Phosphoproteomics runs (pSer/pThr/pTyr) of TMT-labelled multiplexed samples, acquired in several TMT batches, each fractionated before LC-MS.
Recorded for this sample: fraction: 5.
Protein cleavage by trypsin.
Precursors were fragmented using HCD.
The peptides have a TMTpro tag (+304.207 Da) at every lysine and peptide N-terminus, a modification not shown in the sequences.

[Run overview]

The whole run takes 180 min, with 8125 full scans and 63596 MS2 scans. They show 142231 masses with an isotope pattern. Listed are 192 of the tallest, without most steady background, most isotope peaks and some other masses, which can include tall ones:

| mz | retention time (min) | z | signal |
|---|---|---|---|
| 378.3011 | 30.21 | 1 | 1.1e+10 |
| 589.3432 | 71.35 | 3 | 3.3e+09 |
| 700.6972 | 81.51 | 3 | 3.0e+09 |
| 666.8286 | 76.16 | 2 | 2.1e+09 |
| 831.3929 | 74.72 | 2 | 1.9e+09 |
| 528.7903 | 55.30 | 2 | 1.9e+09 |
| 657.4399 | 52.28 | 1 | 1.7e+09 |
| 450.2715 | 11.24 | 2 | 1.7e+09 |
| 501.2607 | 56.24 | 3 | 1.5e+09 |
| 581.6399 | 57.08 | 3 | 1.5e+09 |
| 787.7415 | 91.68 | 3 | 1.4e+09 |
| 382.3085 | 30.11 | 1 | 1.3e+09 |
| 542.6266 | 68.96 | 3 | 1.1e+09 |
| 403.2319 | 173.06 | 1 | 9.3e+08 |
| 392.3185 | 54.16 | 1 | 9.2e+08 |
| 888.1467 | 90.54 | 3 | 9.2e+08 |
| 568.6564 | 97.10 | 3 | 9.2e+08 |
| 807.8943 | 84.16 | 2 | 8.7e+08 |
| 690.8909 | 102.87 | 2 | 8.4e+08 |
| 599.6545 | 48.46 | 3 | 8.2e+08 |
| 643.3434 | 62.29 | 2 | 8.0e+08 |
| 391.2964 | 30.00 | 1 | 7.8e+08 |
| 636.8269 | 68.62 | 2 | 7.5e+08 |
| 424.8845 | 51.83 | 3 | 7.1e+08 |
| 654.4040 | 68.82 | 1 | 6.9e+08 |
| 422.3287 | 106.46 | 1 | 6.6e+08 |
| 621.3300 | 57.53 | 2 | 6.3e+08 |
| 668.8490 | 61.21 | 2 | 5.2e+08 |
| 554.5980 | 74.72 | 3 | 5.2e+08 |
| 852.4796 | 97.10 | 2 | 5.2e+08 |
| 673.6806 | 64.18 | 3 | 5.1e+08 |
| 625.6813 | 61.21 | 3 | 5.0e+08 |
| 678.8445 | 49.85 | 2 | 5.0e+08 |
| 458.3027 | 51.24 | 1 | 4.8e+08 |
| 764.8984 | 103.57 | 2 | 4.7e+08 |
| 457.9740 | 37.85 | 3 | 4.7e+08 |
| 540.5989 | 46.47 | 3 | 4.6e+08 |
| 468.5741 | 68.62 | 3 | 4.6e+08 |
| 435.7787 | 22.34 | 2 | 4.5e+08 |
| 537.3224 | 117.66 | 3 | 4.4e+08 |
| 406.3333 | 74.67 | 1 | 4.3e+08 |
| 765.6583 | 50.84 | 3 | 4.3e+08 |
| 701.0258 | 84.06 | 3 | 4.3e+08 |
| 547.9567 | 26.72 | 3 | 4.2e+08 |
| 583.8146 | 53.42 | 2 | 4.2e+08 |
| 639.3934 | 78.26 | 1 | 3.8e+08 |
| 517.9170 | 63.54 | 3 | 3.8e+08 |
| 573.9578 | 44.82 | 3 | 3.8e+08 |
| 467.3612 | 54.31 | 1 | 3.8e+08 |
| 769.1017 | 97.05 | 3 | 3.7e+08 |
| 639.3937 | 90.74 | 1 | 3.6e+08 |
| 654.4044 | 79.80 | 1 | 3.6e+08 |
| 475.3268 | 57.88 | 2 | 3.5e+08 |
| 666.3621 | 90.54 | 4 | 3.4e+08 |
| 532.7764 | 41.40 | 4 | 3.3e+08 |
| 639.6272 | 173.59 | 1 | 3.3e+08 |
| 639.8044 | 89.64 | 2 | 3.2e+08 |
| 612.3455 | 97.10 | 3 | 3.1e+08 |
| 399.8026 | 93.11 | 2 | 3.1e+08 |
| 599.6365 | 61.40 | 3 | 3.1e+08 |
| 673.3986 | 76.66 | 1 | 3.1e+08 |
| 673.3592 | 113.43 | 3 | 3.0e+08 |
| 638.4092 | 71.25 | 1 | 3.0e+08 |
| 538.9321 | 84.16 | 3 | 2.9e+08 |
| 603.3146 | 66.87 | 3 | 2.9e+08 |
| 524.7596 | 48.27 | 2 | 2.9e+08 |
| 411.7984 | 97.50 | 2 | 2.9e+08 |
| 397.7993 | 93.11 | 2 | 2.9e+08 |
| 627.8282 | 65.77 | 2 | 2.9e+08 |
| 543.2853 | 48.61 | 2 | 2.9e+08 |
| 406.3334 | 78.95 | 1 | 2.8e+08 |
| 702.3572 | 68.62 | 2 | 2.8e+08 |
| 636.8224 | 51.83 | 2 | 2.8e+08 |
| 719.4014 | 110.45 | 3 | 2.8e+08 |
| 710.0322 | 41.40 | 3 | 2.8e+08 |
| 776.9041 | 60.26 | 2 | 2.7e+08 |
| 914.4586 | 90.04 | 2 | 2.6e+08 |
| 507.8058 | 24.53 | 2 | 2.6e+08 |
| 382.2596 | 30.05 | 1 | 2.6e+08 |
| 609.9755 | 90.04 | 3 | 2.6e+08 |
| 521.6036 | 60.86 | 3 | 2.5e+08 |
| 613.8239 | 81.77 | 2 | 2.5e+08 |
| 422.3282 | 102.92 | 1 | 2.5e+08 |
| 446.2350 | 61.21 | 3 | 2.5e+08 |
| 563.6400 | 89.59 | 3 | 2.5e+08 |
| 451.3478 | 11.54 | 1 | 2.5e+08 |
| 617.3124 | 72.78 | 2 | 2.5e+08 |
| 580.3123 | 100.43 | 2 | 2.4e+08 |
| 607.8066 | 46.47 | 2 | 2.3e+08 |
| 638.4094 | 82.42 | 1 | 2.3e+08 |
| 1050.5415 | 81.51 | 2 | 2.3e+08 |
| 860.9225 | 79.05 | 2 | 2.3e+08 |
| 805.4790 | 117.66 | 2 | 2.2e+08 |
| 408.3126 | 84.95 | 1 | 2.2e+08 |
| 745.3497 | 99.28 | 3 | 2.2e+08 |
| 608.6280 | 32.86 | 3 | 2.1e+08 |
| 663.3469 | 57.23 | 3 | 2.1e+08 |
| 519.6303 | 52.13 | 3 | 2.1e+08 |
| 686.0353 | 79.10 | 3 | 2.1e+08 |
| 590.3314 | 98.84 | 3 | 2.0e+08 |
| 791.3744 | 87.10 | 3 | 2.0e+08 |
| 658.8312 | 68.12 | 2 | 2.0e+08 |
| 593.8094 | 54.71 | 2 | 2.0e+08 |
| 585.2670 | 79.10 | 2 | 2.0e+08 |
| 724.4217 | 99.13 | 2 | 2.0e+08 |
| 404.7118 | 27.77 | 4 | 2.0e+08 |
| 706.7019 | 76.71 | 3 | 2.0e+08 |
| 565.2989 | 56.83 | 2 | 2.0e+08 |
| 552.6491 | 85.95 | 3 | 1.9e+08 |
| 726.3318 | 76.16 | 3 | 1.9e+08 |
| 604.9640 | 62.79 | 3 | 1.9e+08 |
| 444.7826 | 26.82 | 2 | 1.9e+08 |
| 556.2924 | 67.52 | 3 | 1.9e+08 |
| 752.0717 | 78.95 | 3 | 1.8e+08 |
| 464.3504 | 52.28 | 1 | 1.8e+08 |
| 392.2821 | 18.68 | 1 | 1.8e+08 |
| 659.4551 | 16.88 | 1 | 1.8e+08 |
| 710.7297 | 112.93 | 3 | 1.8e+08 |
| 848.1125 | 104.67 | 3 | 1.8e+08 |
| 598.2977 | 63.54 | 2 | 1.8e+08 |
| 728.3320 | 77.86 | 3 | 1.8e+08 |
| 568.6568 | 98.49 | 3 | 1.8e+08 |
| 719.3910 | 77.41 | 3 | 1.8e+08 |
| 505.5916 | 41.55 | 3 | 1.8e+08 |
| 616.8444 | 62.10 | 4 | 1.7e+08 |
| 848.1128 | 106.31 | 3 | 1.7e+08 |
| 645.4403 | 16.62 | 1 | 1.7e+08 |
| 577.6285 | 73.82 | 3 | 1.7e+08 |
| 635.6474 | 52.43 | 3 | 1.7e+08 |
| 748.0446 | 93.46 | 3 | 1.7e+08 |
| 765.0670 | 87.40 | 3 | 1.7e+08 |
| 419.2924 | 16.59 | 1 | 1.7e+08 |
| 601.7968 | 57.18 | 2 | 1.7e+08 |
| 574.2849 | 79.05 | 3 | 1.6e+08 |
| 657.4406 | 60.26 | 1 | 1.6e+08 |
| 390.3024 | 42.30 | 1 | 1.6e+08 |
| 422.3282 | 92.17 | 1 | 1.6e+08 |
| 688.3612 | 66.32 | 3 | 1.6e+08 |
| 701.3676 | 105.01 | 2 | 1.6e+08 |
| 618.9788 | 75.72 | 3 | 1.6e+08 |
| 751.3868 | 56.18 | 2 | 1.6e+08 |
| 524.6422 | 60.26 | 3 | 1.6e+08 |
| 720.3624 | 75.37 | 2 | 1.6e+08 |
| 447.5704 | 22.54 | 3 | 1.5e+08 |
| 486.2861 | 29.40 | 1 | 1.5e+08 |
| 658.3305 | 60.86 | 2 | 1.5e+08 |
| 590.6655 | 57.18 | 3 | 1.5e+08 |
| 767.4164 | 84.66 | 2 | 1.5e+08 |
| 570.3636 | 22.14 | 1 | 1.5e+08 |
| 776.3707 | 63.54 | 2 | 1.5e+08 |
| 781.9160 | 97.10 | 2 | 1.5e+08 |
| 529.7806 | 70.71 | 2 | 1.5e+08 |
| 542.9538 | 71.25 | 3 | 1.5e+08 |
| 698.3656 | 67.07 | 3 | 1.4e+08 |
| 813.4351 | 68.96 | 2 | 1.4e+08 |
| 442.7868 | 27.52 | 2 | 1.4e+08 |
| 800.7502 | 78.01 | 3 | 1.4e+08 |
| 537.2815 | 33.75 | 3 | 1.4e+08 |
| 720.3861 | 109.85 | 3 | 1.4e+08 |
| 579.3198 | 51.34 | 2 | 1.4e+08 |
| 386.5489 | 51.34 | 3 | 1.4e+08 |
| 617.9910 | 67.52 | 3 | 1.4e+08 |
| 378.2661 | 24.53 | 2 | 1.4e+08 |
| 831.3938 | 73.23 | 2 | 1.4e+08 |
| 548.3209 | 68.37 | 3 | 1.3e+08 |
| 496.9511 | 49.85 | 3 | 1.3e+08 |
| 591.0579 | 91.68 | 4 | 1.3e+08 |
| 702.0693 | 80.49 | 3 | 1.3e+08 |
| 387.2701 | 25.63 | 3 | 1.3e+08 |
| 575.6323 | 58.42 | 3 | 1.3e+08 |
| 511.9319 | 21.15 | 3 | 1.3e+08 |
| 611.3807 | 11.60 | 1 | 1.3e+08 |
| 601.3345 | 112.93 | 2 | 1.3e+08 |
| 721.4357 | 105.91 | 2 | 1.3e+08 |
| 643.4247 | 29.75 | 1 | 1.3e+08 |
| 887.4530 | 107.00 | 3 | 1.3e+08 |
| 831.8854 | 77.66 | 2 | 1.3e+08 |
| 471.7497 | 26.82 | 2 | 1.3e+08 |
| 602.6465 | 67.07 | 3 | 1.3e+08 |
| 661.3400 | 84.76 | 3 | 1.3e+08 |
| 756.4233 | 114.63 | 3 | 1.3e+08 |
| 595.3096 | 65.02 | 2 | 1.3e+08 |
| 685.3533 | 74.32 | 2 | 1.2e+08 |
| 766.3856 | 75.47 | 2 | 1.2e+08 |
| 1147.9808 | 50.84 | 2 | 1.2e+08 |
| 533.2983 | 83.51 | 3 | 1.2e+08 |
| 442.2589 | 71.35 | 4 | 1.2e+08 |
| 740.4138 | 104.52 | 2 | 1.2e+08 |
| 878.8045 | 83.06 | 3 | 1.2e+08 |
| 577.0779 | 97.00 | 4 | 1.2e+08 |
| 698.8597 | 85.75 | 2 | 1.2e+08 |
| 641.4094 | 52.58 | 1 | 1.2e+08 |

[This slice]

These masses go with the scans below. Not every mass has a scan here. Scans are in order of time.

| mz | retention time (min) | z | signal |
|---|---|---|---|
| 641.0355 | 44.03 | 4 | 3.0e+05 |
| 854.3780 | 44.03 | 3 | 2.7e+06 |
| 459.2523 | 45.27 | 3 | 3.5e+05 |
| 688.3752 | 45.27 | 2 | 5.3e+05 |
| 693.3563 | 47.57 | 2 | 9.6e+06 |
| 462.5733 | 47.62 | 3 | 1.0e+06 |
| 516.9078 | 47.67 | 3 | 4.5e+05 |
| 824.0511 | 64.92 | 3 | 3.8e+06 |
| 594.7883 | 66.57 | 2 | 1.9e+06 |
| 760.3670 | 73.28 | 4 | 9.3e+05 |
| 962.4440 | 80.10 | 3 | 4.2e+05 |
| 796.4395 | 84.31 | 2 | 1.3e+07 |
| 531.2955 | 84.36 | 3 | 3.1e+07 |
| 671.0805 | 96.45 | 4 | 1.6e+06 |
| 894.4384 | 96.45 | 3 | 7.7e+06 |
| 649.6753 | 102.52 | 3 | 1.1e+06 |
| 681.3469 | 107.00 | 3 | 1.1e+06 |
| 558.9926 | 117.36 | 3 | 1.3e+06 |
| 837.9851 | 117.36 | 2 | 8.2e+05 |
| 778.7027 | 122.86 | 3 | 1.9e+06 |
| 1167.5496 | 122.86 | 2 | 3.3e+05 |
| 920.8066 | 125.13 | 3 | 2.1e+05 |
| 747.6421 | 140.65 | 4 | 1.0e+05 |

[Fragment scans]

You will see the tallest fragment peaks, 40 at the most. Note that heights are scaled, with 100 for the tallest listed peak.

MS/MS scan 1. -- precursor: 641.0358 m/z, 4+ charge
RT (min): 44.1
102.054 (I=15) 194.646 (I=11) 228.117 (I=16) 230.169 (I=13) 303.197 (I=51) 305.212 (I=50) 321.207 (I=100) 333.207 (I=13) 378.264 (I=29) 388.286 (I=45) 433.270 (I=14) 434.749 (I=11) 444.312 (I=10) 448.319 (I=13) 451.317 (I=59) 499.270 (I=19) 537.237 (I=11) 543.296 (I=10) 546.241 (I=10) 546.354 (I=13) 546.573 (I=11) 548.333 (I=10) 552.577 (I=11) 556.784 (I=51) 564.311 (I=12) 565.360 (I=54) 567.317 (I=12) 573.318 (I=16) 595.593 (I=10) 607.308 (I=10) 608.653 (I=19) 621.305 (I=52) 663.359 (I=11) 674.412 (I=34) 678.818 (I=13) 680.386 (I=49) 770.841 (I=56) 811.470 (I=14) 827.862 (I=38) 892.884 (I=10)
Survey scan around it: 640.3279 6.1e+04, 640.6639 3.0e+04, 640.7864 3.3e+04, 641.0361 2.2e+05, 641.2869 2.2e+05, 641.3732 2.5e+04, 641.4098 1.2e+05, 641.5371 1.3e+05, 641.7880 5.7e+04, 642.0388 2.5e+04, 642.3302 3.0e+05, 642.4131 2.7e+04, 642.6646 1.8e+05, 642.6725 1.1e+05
What each peak is: Imm-E (102.054); cleaved tag (305.212); b1 (433.270); b5++ (434.749); y1 (451.317); b6++ (499.270); b2 (546.354); y2-NH3 (548.333); b7++ (556.784); y2 (565.360); b8++ (621.305); y3-NH3 (663.359); b3 (674.412); b9++ (678.818); y3 (680.386); b11-H3PO4++ (770.841); b4 (811.470); b12-H3PO4++ (827.862)
Suggested sequence: QLQHGEDEDS[Phospho]DNEDNK, probability 99%

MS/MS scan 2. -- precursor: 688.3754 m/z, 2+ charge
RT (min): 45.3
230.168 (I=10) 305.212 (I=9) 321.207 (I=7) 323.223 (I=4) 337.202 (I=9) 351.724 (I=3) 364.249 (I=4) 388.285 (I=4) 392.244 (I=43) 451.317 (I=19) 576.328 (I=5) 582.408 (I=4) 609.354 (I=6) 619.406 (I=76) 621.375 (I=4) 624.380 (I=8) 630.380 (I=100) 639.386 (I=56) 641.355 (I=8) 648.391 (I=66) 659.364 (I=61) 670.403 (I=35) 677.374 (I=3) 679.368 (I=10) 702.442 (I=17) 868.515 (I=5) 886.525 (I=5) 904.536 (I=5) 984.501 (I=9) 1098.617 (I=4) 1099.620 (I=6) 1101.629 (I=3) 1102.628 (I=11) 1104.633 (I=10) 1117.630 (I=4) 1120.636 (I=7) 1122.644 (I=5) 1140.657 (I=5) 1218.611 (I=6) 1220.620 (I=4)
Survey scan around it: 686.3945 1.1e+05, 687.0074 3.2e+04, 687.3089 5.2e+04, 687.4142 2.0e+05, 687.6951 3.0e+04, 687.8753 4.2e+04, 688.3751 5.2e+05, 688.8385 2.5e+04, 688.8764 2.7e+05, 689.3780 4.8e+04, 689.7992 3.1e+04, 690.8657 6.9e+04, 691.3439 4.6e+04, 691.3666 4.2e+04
What each peak is: cleaved tag (305.212); y4-H3PO4++ (351.724); a1 (364.249); b1 (392.244); y1 (451.317); b3 (576.328); y3 (619.406); precursor-H3PO4++ (639.386); b4-H3PO4 (659.364); precursor-H2O++ (679.368); y4-H3PO4 (702.442); y6-H3PO4 (886.525); y6 (984.501)
Suggested sequence: SPST[Phospho]PAK, probability 95%

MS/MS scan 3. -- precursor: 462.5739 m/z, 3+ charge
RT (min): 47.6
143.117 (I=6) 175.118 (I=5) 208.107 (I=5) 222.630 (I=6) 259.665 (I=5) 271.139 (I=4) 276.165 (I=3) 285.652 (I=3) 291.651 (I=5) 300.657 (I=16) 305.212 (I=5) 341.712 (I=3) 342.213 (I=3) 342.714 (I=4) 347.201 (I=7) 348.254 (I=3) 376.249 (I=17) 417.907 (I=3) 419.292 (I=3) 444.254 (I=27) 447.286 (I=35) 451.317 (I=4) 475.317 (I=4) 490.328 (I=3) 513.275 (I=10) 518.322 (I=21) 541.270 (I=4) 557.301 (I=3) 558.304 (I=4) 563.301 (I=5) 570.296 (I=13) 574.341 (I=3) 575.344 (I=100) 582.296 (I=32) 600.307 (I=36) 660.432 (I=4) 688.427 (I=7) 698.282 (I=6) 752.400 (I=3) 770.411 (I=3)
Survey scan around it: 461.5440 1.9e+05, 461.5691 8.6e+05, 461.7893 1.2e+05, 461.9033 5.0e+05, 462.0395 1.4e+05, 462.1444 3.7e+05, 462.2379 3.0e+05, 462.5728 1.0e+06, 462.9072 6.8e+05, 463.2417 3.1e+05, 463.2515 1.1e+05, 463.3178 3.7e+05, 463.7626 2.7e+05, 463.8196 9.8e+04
What each peak is: y1 (175.118); y4++ (222.630); y2 (276.165); y6-H3PO4++ (300.657); cleaved tag (305.212); y3 (347.201); a1 (348.254); b1 (376.249); a2 (419.292); y4 (444.254); b2 (447.286); a3 (490.328); y5-H3PO4 (513.275); b3 (518.322); b4 (575.344); y6-H3PO4 (600.307); a5 (660.432); b5 (688.427); y6 (698.282); y8-H3PO4 (770.411)
Suggested sequence: AAAGISS[Phospho]PATR, probability 98%

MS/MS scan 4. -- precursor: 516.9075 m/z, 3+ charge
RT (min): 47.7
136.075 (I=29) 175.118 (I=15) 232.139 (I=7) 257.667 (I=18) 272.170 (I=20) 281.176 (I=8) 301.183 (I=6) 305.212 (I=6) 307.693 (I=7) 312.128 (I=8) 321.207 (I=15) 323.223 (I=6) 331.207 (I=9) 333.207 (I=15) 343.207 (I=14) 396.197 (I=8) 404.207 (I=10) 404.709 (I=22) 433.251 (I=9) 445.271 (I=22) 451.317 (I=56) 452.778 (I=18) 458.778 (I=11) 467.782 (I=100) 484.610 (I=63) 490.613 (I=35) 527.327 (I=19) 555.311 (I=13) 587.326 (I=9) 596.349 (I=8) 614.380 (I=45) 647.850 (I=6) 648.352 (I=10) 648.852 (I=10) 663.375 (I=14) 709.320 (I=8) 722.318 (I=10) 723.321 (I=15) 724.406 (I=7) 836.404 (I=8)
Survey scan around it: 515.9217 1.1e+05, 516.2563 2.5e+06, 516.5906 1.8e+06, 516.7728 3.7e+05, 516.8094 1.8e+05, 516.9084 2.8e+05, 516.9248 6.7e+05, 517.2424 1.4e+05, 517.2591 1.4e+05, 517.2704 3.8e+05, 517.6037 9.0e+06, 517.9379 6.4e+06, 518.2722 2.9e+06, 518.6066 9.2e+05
What each peak is: y1 (175.118); y2 (232.139); cleaved tag (305.212); y3 (331.207); b2-H3PO4 (445.271); y5 (527.327); y6-H3PO4 (596.349); b4-H2O (709.320); y7-H3PO4 (724.406)
Suggested sequence: GT[Phospho]PSQS[Phospho]PVVGR, probability 80% / anything else, probability 20%

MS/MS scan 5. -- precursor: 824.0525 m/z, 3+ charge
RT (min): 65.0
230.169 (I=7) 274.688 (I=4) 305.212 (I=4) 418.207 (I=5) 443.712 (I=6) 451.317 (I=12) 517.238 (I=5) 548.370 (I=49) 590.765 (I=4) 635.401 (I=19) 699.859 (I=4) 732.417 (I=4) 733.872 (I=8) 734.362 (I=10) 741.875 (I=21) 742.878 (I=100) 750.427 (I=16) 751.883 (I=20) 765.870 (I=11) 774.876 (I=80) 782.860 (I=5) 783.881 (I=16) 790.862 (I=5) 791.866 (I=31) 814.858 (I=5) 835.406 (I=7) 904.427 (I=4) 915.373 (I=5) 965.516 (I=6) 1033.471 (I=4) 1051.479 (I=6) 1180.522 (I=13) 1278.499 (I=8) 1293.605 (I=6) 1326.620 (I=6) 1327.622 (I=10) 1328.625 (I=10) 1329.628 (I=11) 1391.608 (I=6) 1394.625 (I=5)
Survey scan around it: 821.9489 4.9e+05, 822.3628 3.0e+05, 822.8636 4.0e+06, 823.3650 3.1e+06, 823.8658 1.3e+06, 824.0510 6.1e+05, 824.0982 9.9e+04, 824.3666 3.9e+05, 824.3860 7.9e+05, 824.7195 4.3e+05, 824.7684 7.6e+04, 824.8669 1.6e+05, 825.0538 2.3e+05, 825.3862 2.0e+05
What each peak is: y2++ (274.688); cleaved tag (305.212); y1 (451.317); y2 (548.370); y3 (635.401); y4-H2O (732.417); b5-H3PO4 (734.362); y4 (750.427); b6-H3PO4 (835.406); b6-H2O (915.373); y6 (965.516); b8-H3PO4 (1051.479); b9-H3PO4 (1180.522); b9 (1278.499); b10-H3PO4 (1293.605)
Suggested sequence: SASS[Phospho]DTSEELNSQDSPK, probability 40% / SAS[Phospho]SDTSEELNSQDSPK, probability 30% / S[Phospho]ASSDTSEELNSQDSPK, probability 25%

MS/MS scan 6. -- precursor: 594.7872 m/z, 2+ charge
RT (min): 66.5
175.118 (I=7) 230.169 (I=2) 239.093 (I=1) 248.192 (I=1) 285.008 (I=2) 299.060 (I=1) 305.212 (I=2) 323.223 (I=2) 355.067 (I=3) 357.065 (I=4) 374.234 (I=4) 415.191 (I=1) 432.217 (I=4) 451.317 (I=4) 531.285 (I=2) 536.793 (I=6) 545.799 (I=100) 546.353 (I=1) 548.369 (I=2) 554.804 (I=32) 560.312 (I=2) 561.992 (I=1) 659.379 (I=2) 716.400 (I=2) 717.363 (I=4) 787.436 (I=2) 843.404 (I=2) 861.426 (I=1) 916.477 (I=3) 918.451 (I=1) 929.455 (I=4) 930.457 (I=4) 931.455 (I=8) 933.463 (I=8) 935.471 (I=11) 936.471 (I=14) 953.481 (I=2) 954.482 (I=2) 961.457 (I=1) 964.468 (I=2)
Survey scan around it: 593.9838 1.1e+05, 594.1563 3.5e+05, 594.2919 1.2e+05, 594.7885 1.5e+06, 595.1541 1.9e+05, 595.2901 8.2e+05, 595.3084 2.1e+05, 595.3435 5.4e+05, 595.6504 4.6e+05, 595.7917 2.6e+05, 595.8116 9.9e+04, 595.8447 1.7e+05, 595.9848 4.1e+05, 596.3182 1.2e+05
What each peak is: y1 (175.118); cleaved tag (305.212); y4-NH3 (415.191); y4 (432.217); y5 (531.285); precursor-H3PO4++ (545.799); b2-H3PO4 (560.312); b3-H3PO4 (659.379); b4-H3PO4 (716.400); y6 (717.363); b5-H3PO4 (787.436); b6-H3PO4 (916.477)
Suggested sequence: S[Phospho]WVGAER, probability 98%

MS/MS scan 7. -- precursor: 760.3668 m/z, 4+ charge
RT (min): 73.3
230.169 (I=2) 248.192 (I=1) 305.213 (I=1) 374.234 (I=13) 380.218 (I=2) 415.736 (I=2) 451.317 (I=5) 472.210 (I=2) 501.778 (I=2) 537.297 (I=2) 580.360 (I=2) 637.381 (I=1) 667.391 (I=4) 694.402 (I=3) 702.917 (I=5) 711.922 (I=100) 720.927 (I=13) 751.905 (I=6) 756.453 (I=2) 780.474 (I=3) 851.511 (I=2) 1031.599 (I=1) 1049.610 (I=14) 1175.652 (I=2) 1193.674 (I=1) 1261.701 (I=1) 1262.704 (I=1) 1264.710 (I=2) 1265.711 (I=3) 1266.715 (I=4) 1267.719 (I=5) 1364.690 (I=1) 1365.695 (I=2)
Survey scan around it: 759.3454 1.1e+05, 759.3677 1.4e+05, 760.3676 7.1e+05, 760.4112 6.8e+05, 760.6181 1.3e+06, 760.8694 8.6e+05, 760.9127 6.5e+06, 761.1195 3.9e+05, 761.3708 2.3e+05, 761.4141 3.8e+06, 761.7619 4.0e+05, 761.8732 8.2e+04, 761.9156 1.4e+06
What each peak is: cleaved tag (305.213); y1 (451.317); y2 (580.360); y3 (637.381); y4 (694.402)
Suggested sequence: ATAAAS[Phospho]AATAASAASGSPGSGEGSAGGEK, probability 35% / AT[Phospho]AAASAATAASAASGSPGSGEGSAGGEK, probability 20% / anything else, probability 45%

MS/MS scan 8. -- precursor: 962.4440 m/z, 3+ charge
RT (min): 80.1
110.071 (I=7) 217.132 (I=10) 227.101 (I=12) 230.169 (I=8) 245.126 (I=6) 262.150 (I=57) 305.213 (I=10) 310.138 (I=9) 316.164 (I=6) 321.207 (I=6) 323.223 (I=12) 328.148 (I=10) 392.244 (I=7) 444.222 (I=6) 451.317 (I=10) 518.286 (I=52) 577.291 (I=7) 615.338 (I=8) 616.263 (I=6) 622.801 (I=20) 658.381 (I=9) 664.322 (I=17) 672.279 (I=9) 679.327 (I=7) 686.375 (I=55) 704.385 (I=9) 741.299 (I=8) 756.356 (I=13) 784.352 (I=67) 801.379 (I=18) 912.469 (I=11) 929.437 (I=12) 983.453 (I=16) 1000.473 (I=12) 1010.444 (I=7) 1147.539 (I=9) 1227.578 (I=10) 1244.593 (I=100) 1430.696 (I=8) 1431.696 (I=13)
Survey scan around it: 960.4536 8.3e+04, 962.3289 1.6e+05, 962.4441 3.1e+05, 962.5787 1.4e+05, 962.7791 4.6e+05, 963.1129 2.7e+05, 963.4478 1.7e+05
What each peak is: Imm-H (110.071); int. PE (227.101); y2-NH3 (245.126); y2 (262.150); cleaved tag (305.213); int. PET-H2O (310.138); int. PFA (316.164); int. PET (328.148); b1 (392.244); int. PFAQ (444.222); b3-H3PO4 (518.286); y5 (577.291); b4-H3PO4 (615.338); b3 (616.263); y11++ (622.801); y6 (664.322); int. PETTNE (672.279); b5-H3PO4 (686.375); a5 (756.356); b5 (784.352); y7 (801.379); b7-H3PO4 (912.469); y8 (929.437); y9-NH3 (983.453); y9 (1000.473); b7 (1010.444); y10 (1147.539); y11-NH3 (1227.578); y11 (1244.593); y13 (1430.696); y13 13C (1431.696)
Suggested sequence: SGS[Phospho]PAPETTNESVPFAQHSSLDSR, probability 98%

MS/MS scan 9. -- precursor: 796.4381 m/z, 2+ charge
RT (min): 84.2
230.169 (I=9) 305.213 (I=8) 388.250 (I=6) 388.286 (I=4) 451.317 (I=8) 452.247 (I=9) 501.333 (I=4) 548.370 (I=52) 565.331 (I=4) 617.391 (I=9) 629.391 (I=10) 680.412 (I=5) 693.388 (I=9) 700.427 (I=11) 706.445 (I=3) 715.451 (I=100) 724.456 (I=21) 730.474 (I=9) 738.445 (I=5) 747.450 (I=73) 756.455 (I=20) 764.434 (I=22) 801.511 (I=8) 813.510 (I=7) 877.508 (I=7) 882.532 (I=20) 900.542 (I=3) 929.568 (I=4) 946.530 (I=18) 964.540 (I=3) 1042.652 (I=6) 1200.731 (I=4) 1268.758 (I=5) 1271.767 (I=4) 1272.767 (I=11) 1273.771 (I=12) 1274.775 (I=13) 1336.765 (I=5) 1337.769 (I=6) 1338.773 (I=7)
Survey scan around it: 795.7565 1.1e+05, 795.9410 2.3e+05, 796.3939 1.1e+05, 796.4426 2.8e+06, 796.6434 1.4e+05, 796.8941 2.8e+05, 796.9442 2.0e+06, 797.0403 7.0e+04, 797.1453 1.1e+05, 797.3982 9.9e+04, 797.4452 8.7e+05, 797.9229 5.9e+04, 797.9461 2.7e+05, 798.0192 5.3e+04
What each peak is: cleaved tag (305.213); y1 (451.317); b1 (452.247); b2-CH4SO (501.333); y2 (548.370); b2 (565.331); y3-H3PO4 (617.391); b3-CH4SO (629.391); b3 (693.388); b4-CH4SO (700.427); y4-H3PO4 (730.474); precursor-H3PO4++ (747.450); precursor-CH4SO++ (764.434); y5-H3PO4 (801.511); b5-CH4SO (813.510); b5 (877.508); y6-H3PO4 (929.568); b6-H3PO4 (946.530); y7-H3PO4 (1042.652)
Suggested sequence: M[Oxidation]LQAIS[Phospho]PK, probability 85% / M[Oxidation]LQALS[Phospho]PK, probability 10%

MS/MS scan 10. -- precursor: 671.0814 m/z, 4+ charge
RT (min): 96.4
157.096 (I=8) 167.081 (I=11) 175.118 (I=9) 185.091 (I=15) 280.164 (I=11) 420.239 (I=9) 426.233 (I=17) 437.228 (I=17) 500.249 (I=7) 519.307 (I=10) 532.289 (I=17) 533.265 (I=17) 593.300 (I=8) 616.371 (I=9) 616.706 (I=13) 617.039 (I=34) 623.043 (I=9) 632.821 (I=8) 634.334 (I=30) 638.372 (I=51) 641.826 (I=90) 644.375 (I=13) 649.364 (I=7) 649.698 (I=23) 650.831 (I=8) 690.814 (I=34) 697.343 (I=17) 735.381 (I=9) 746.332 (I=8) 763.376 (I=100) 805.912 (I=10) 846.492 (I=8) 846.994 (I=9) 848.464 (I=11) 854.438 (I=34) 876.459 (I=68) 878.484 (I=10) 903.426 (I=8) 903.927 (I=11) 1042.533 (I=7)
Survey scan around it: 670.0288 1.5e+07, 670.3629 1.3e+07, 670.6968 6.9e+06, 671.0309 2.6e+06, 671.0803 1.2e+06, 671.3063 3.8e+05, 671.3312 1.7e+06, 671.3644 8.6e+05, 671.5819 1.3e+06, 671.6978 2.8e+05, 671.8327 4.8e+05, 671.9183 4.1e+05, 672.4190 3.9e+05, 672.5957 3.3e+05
What each peak is: int. VG (157.096); int. PS-H2O (167.081); y1 (175.118); int. PS (185.091); b1 (420.239); int. PSLQ (426.233); y8++ (437.228); y10-H3PO4++ (500.249); b2 (519.307); y5 (533.265); y12-H3PO4++ (593.300); b3 (634.334); y13-H3PO4++ (641.826); y13++ (690.814); a4 (735.381); y14-NH3++ (746.332); b4 (763.376); y16-H3PO4++ (805.912); a5 (848.464); y17-H3PO4++ (854.438); b5 (876.459); y17++ (903.426); y17++ 13C (903.927); b7-H2O (1042.533)
Suggested sequence: DVDELPSLQPSVGS[Phospho]PSRPSSSR, probability 95%

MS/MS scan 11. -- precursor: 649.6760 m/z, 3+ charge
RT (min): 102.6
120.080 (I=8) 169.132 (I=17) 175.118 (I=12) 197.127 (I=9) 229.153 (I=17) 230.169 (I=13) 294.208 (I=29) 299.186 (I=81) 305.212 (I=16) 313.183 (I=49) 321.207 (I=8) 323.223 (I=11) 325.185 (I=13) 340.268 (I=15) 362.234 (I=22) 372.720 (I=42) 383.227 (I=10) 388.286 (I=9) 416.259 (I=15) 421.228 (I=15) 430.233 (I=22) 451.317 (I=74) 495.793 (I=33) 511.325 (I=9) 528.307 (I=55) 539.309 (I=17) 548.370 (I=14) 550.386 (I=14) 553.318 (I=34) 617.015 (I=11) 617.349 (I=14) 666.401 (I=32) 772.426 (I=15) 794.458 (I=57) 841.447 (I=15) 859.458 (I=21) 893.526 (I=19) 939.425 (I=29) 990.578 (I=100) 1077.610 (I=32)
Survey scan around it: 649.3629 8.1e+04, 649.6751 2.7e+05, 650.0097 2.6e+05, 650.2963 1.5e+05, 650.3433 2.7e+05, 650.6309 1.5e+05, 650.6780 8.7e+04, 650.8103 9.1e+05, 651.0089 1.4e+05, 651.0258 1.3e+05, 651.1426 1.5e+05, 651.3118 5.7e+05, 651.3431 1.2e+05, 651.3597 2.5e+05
What each peak is: Imm-F (120.080); int. PV-CO (169.132); y1 (175.118); int. PV (197.127); cleaved tag (305.212); int. PVQ (325.185); b1 (362.234); y3 (416.259); y8++ (495.793); b3-H3PO4 (528.307); y9++ (539.309); y4 (553.318); precursor-H3PO4+++ (617.015); precursor-H3PO4+++ 13C (617.349); y5 (666.401); b5-H3PO4 (772.426); y6 (794.458); b6-H3PO4 (859.458); y7 (893.526); b6-H2O (939.425); y8 (990.578); y9 (1077.610)
Suggested sequence: GPS[Phospho]PFSPVQLHQLR, probability 98%

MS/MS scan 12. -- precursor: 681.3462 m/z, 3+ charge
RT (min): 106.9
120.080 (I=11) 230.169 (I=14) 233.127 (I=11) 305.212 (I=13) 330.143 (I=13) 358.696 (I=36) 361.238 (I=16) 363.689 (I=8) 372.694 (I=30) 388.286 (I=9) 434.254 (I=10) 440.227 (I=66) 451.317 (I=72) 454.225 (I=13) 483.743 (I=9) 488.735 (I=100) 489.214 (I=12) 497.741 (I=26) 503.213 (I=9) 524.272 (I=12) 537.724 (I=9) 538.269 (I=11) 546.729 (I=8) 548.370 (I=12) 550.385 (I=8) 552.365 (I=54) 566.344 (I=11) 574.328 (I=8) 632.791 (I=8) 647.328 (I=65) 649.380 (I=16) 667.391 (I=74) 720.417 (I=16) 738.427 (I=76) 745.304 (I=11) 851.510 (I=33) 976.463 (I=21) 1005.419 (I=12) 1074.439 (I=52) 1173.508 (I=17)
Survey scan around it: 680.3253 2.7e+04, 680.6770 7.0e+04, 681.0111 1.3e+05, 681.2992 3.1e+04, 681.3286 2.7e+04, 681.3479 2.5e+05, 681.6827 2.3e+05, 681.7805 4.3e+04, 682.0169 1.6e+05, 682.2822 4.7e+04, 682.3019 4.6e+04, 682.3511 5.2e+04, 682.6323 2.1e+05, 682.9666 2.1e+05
What each peak is: cleaved tag (305.212); b1 (434.254); y1 (451.317); y2 (552.365); b4-H3PO4 (647.328); y3-H2O (649.380); y3 (667.391); y4-H2O (720.417); y4 (738.427); b4 (745.304); y5 (851.510); b6 (1005.419); b7-H2O (1074.439); b8-H2O (1173.508)
Suggested sequence: ESGS[Phospho]PYSVLADTK, probability 75% / ES[Phospho]GSPYSVLADTK, probability 20%

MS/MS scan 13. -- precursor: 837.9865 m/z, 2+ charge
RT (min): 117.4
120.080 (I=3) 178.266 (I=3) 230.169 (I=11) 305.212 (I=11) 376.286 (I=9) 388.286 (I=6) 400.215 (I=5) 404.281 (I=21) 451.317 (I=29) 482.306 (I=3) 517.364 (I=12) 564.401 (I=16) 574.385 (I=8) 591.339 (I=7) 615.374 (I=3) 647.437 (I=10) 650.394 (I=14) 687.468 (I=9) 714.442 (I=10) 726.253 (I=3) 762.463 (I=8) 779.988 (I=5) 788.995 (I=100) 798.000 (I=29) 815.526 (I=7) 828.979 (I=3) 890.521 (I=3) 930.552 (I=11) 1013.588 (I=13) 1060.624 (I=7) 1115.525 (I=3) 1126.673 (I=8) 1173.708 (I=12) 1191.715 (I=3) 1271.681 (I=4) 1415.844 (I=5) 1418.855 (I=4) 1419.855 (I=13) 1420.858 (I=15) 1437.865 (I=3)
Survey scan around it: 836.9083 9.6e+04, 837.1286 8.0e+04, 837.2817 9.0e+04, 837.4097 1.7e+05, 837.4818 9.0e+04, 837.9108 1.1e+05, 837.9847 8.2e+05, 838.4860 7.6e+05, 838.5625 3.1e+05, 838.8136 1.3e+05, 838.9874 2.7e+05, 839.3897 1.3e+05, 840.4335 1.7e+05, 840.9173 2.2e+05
What each peak is: cleaved tag (305.212); a1 (376.286); b1 (404.281); y1 (451.317); b2 (517.364); y2 (564.401); b3 (574.385); y3-H3PO4 (647.437); b4 (687.468); y4-H3PO4 (762.463); precursor-H3PO4++ (788.995); b5 (815.526); precursor-H2O++ (828.979); y5-H3PO4 (890.521); b6 (930.552); b7-H3PO4 (1013.588); y7-H3PO4 (1060.624); b8-H3PO4 (1126.673); y8-H3PO4 (1173.708); y8 (1271.681)
Suggested sequence: VLGLQDT[Phospho]IK, probability 99%

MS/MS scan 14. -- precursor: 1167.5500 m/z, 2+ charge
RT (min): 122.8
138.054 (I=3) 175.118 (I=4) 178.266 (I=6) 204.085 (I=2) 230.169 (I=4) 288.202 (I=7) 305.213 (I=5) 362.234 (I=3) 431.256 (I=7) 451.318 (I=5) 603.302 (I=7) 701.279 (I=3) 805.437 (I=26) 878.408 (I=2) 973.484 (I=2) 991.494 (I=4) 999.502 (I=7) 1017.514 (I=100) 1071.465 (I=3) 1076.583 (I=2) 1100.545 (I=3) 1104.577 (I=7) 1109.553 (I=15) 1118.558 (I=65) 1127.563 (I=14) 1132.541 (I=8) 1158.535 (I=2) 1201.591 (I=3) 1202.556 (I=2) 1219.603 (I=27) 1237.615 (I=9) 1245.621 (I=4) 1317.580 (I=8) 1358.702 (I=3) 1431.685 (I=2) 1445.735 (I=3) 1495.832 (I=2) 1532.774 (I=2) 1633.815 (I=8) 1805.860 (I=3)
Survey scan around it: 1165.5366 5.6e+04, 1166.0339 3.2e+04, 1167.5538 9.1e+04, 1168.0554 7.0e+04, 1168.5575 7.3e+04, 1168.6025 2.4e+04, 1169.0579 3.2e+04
What each peak is: y1 (175.118); y2 (288.202); cleaved tag (305.213); b1 (362.234); b2-H3PO4 (431.256); b4-H3PO4 (603.302); b4 (701.279); y7 (805.437); b7-H3PO4 (878.408); b8-H3PO4 (991.494); y9-H2O (999.502); y9 (1017.514); b8-H2O (1071.465); b9-H3PO4 (1104.577); precursor-H3PO4++ (1118.558); y10 (1132.541); precursor-H2O++ (1158.535); b9 (1202.556); b10-H3PO4 (1219.603); y11 (1245.621); b10 (1317.580); y12 (1358.702); b12-H3PO4 (1431.685); y13 (1445.735); y14 (1532.774); y15 (1633.815); y17 (1805.860)
Suggested sequence: GS[Phospho]GDTSSLIDPDTSLSELR, probability 99%

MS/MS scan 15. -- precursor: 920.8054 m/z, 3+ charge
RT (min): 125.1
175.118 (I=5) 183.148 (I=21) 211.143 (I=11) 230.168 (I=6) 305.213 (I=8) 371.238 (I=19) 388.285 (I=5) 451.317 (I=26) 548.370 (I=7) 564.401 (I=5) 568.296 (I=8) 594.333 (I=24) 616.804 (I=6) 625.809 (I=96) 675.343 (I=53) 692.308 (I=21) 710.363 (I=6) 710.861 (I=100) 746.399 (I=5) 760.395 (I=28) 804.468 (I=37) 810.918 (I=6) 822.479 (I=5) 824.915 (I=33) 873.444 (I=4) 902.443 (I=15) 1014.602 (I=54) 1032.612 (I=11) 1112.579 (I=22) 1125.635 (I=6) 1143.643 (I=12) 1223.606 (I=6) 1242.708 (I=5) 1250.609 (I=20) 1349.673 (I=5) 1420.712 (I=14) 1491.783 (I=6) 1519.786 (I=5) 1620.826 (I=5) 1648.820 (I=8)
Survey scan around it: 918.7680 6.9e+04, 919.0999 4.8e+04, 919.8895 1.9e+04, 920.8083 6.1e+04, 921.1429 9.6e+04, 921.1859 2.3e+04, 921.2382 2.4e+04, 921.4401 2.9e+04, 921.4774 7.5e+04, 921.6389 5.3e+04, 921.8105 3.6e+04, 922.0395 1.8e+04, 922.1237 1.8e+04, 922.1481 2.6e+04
What each peak is: y1 (175.118); int. PL-CO (183.148); int. PL (211.143); cleaved tag (305.213); y3 (371.238); b7++ (568.296); y6-H3PO4 (594.333); b8-H2O++ (616.804); b8++ (625.809); b9++ (675.343); y6 (692.308); b10++ (710.861); b11++ (760.395); y8-H3PO4 (804.468); b12++ (824.915); b13++ (873.444); y8 (902.443); y10-H3PO4 (1014.602); y10 (1112.579); y11-H3PO4 (1143.643); y11-H2O (1223.606); y12-H3PO4 (1242.708); b8 (1250.609); b9 (1349.673); b10 (1420.712); a11 (1491.783); b11 (1519.786); a12 (1620.826); b12 (1648.820)
Suggested sequence: RDSETIEDVAVEPLPLPGS[Phospho]PVR, probability 98%

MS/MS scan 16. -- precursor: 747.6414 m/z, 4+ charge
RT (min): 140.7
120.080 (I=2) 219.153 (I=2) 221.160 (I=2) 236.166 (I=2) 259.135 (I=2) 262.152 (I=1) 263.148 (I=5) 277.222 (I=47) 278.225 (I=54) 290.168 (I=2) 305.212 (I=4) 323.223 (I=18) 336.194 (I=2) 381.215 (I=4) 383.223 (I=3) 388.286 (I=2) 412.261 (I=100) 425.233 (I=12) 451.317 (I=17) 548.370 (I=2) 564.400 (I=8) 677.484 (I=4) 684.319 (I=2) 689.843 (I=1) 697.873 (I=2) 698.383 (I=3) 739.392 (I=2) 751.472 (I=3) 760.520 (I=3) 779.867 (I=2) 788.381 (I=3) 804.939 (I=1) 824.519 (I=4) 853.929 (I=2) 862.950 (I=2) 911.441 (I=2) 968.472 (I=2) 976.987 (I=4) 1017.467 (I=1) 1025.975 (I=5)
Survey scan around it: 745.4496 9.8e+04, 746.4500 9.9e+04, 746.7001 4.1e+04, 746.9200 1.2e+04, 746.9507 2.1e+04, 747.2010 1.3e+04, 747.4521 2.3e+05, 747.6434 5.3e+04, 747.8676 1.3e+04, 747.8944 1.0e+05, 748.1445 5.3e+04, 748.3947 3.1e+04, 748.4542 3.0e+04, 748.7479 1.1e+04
What each peak is: Imm-F (120.080); cleaved tag (305.212); b4++ (425.233); y1 (451.317); y2 (564.400); y3 (677.484); b9++ (689.843); b10-H3PO4++ (697.873); b4-H3PO4 (751.472); y4-CH4SO (760.520); b11-H2O++ (788.381); b12-H3PO4++ (804.939); y4 (824.519); b12++ (853.929); b13++ (911.441); b15-H3PO4++ (976.987); b15-NH3++ (1017.467); b15++ (1025.975)
Suggested sequence: IIT[Phospho]HPNFNGNTLDNDIM[Oxidation]LIK, probability 90%

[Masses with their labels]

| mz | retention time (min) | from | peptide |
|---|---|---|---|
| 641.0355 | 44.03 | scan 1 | QLQHGEDEDS[Phospho]DNEDNK |
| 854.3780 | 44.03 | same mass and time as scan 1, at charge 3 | QLQHGEDEDS[Phospho]DNEDNK |
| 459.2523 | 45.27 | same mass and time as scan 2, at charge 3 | SPST[Phospho]PAK |
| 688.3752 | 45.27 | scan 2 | SPST[Phospho]PAK |
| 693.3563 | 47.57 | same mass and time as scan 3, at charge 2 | AAAGISS[Phospho]PATR |
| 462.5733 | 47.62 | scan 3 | AAAGISS[Phospho]PATR |
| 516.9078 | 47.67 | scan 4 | GT[Phospho]PSQS[Phospho]PVVGR (uncertain) |
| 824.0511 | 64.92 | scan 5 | SASS[Phospho]DTSEELNSQDSPK (site uncertain) |
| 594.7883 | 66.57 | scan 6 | S[Phospho]WVGAER |
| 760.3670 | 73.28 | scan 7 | ATAAAS[Phospho]AATAASAASGSPGSGEGSAGGEK (only a guess) |
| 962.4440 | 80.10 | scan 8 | SGS[Phospho]PAPETTNESVPFAQHSSLDSR |
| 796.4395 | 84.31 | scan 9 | M[Oxidation]LQAIS[Phospho]PK |
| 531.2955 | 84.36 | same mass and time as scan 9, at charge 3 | M[Oxidation]LQAIS[Phospho]PK |
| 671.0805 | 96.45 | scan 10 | DVDELPSLQPSVGS[Phospho]PSRPSSSR |
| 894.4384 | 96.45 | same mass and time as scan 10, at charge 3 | DVDELPSLQPSVGS[Phospho]PSRPSSSR |
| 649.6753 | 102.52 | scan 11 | GPS[Phospho]PFSPVQLHQLR |
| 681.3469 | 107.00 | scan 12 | ESGS[Phospho]PYSVLADTK (site uncertain) |
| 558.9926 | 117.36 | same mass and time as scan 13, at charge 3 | VLGLQDT[Phospho]IK |
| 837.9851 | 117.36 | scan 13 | VLGLQDT[Phospho]IK |
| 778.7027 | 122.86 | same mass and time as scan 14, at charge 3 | GS[Phospho]GDTSSLIDPDTSLSELR |
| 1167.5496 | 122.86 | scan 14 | GS[Phospho]GDTSSLIDPDTSLSELR |
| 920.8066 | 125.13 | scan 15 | RDSETIEDVAVEPLPLPGS[Phospho]PVR |
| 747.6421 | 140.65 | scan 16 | IIT[Phospho]HPNFNGNTLDNDIM[Oxidation]LIK |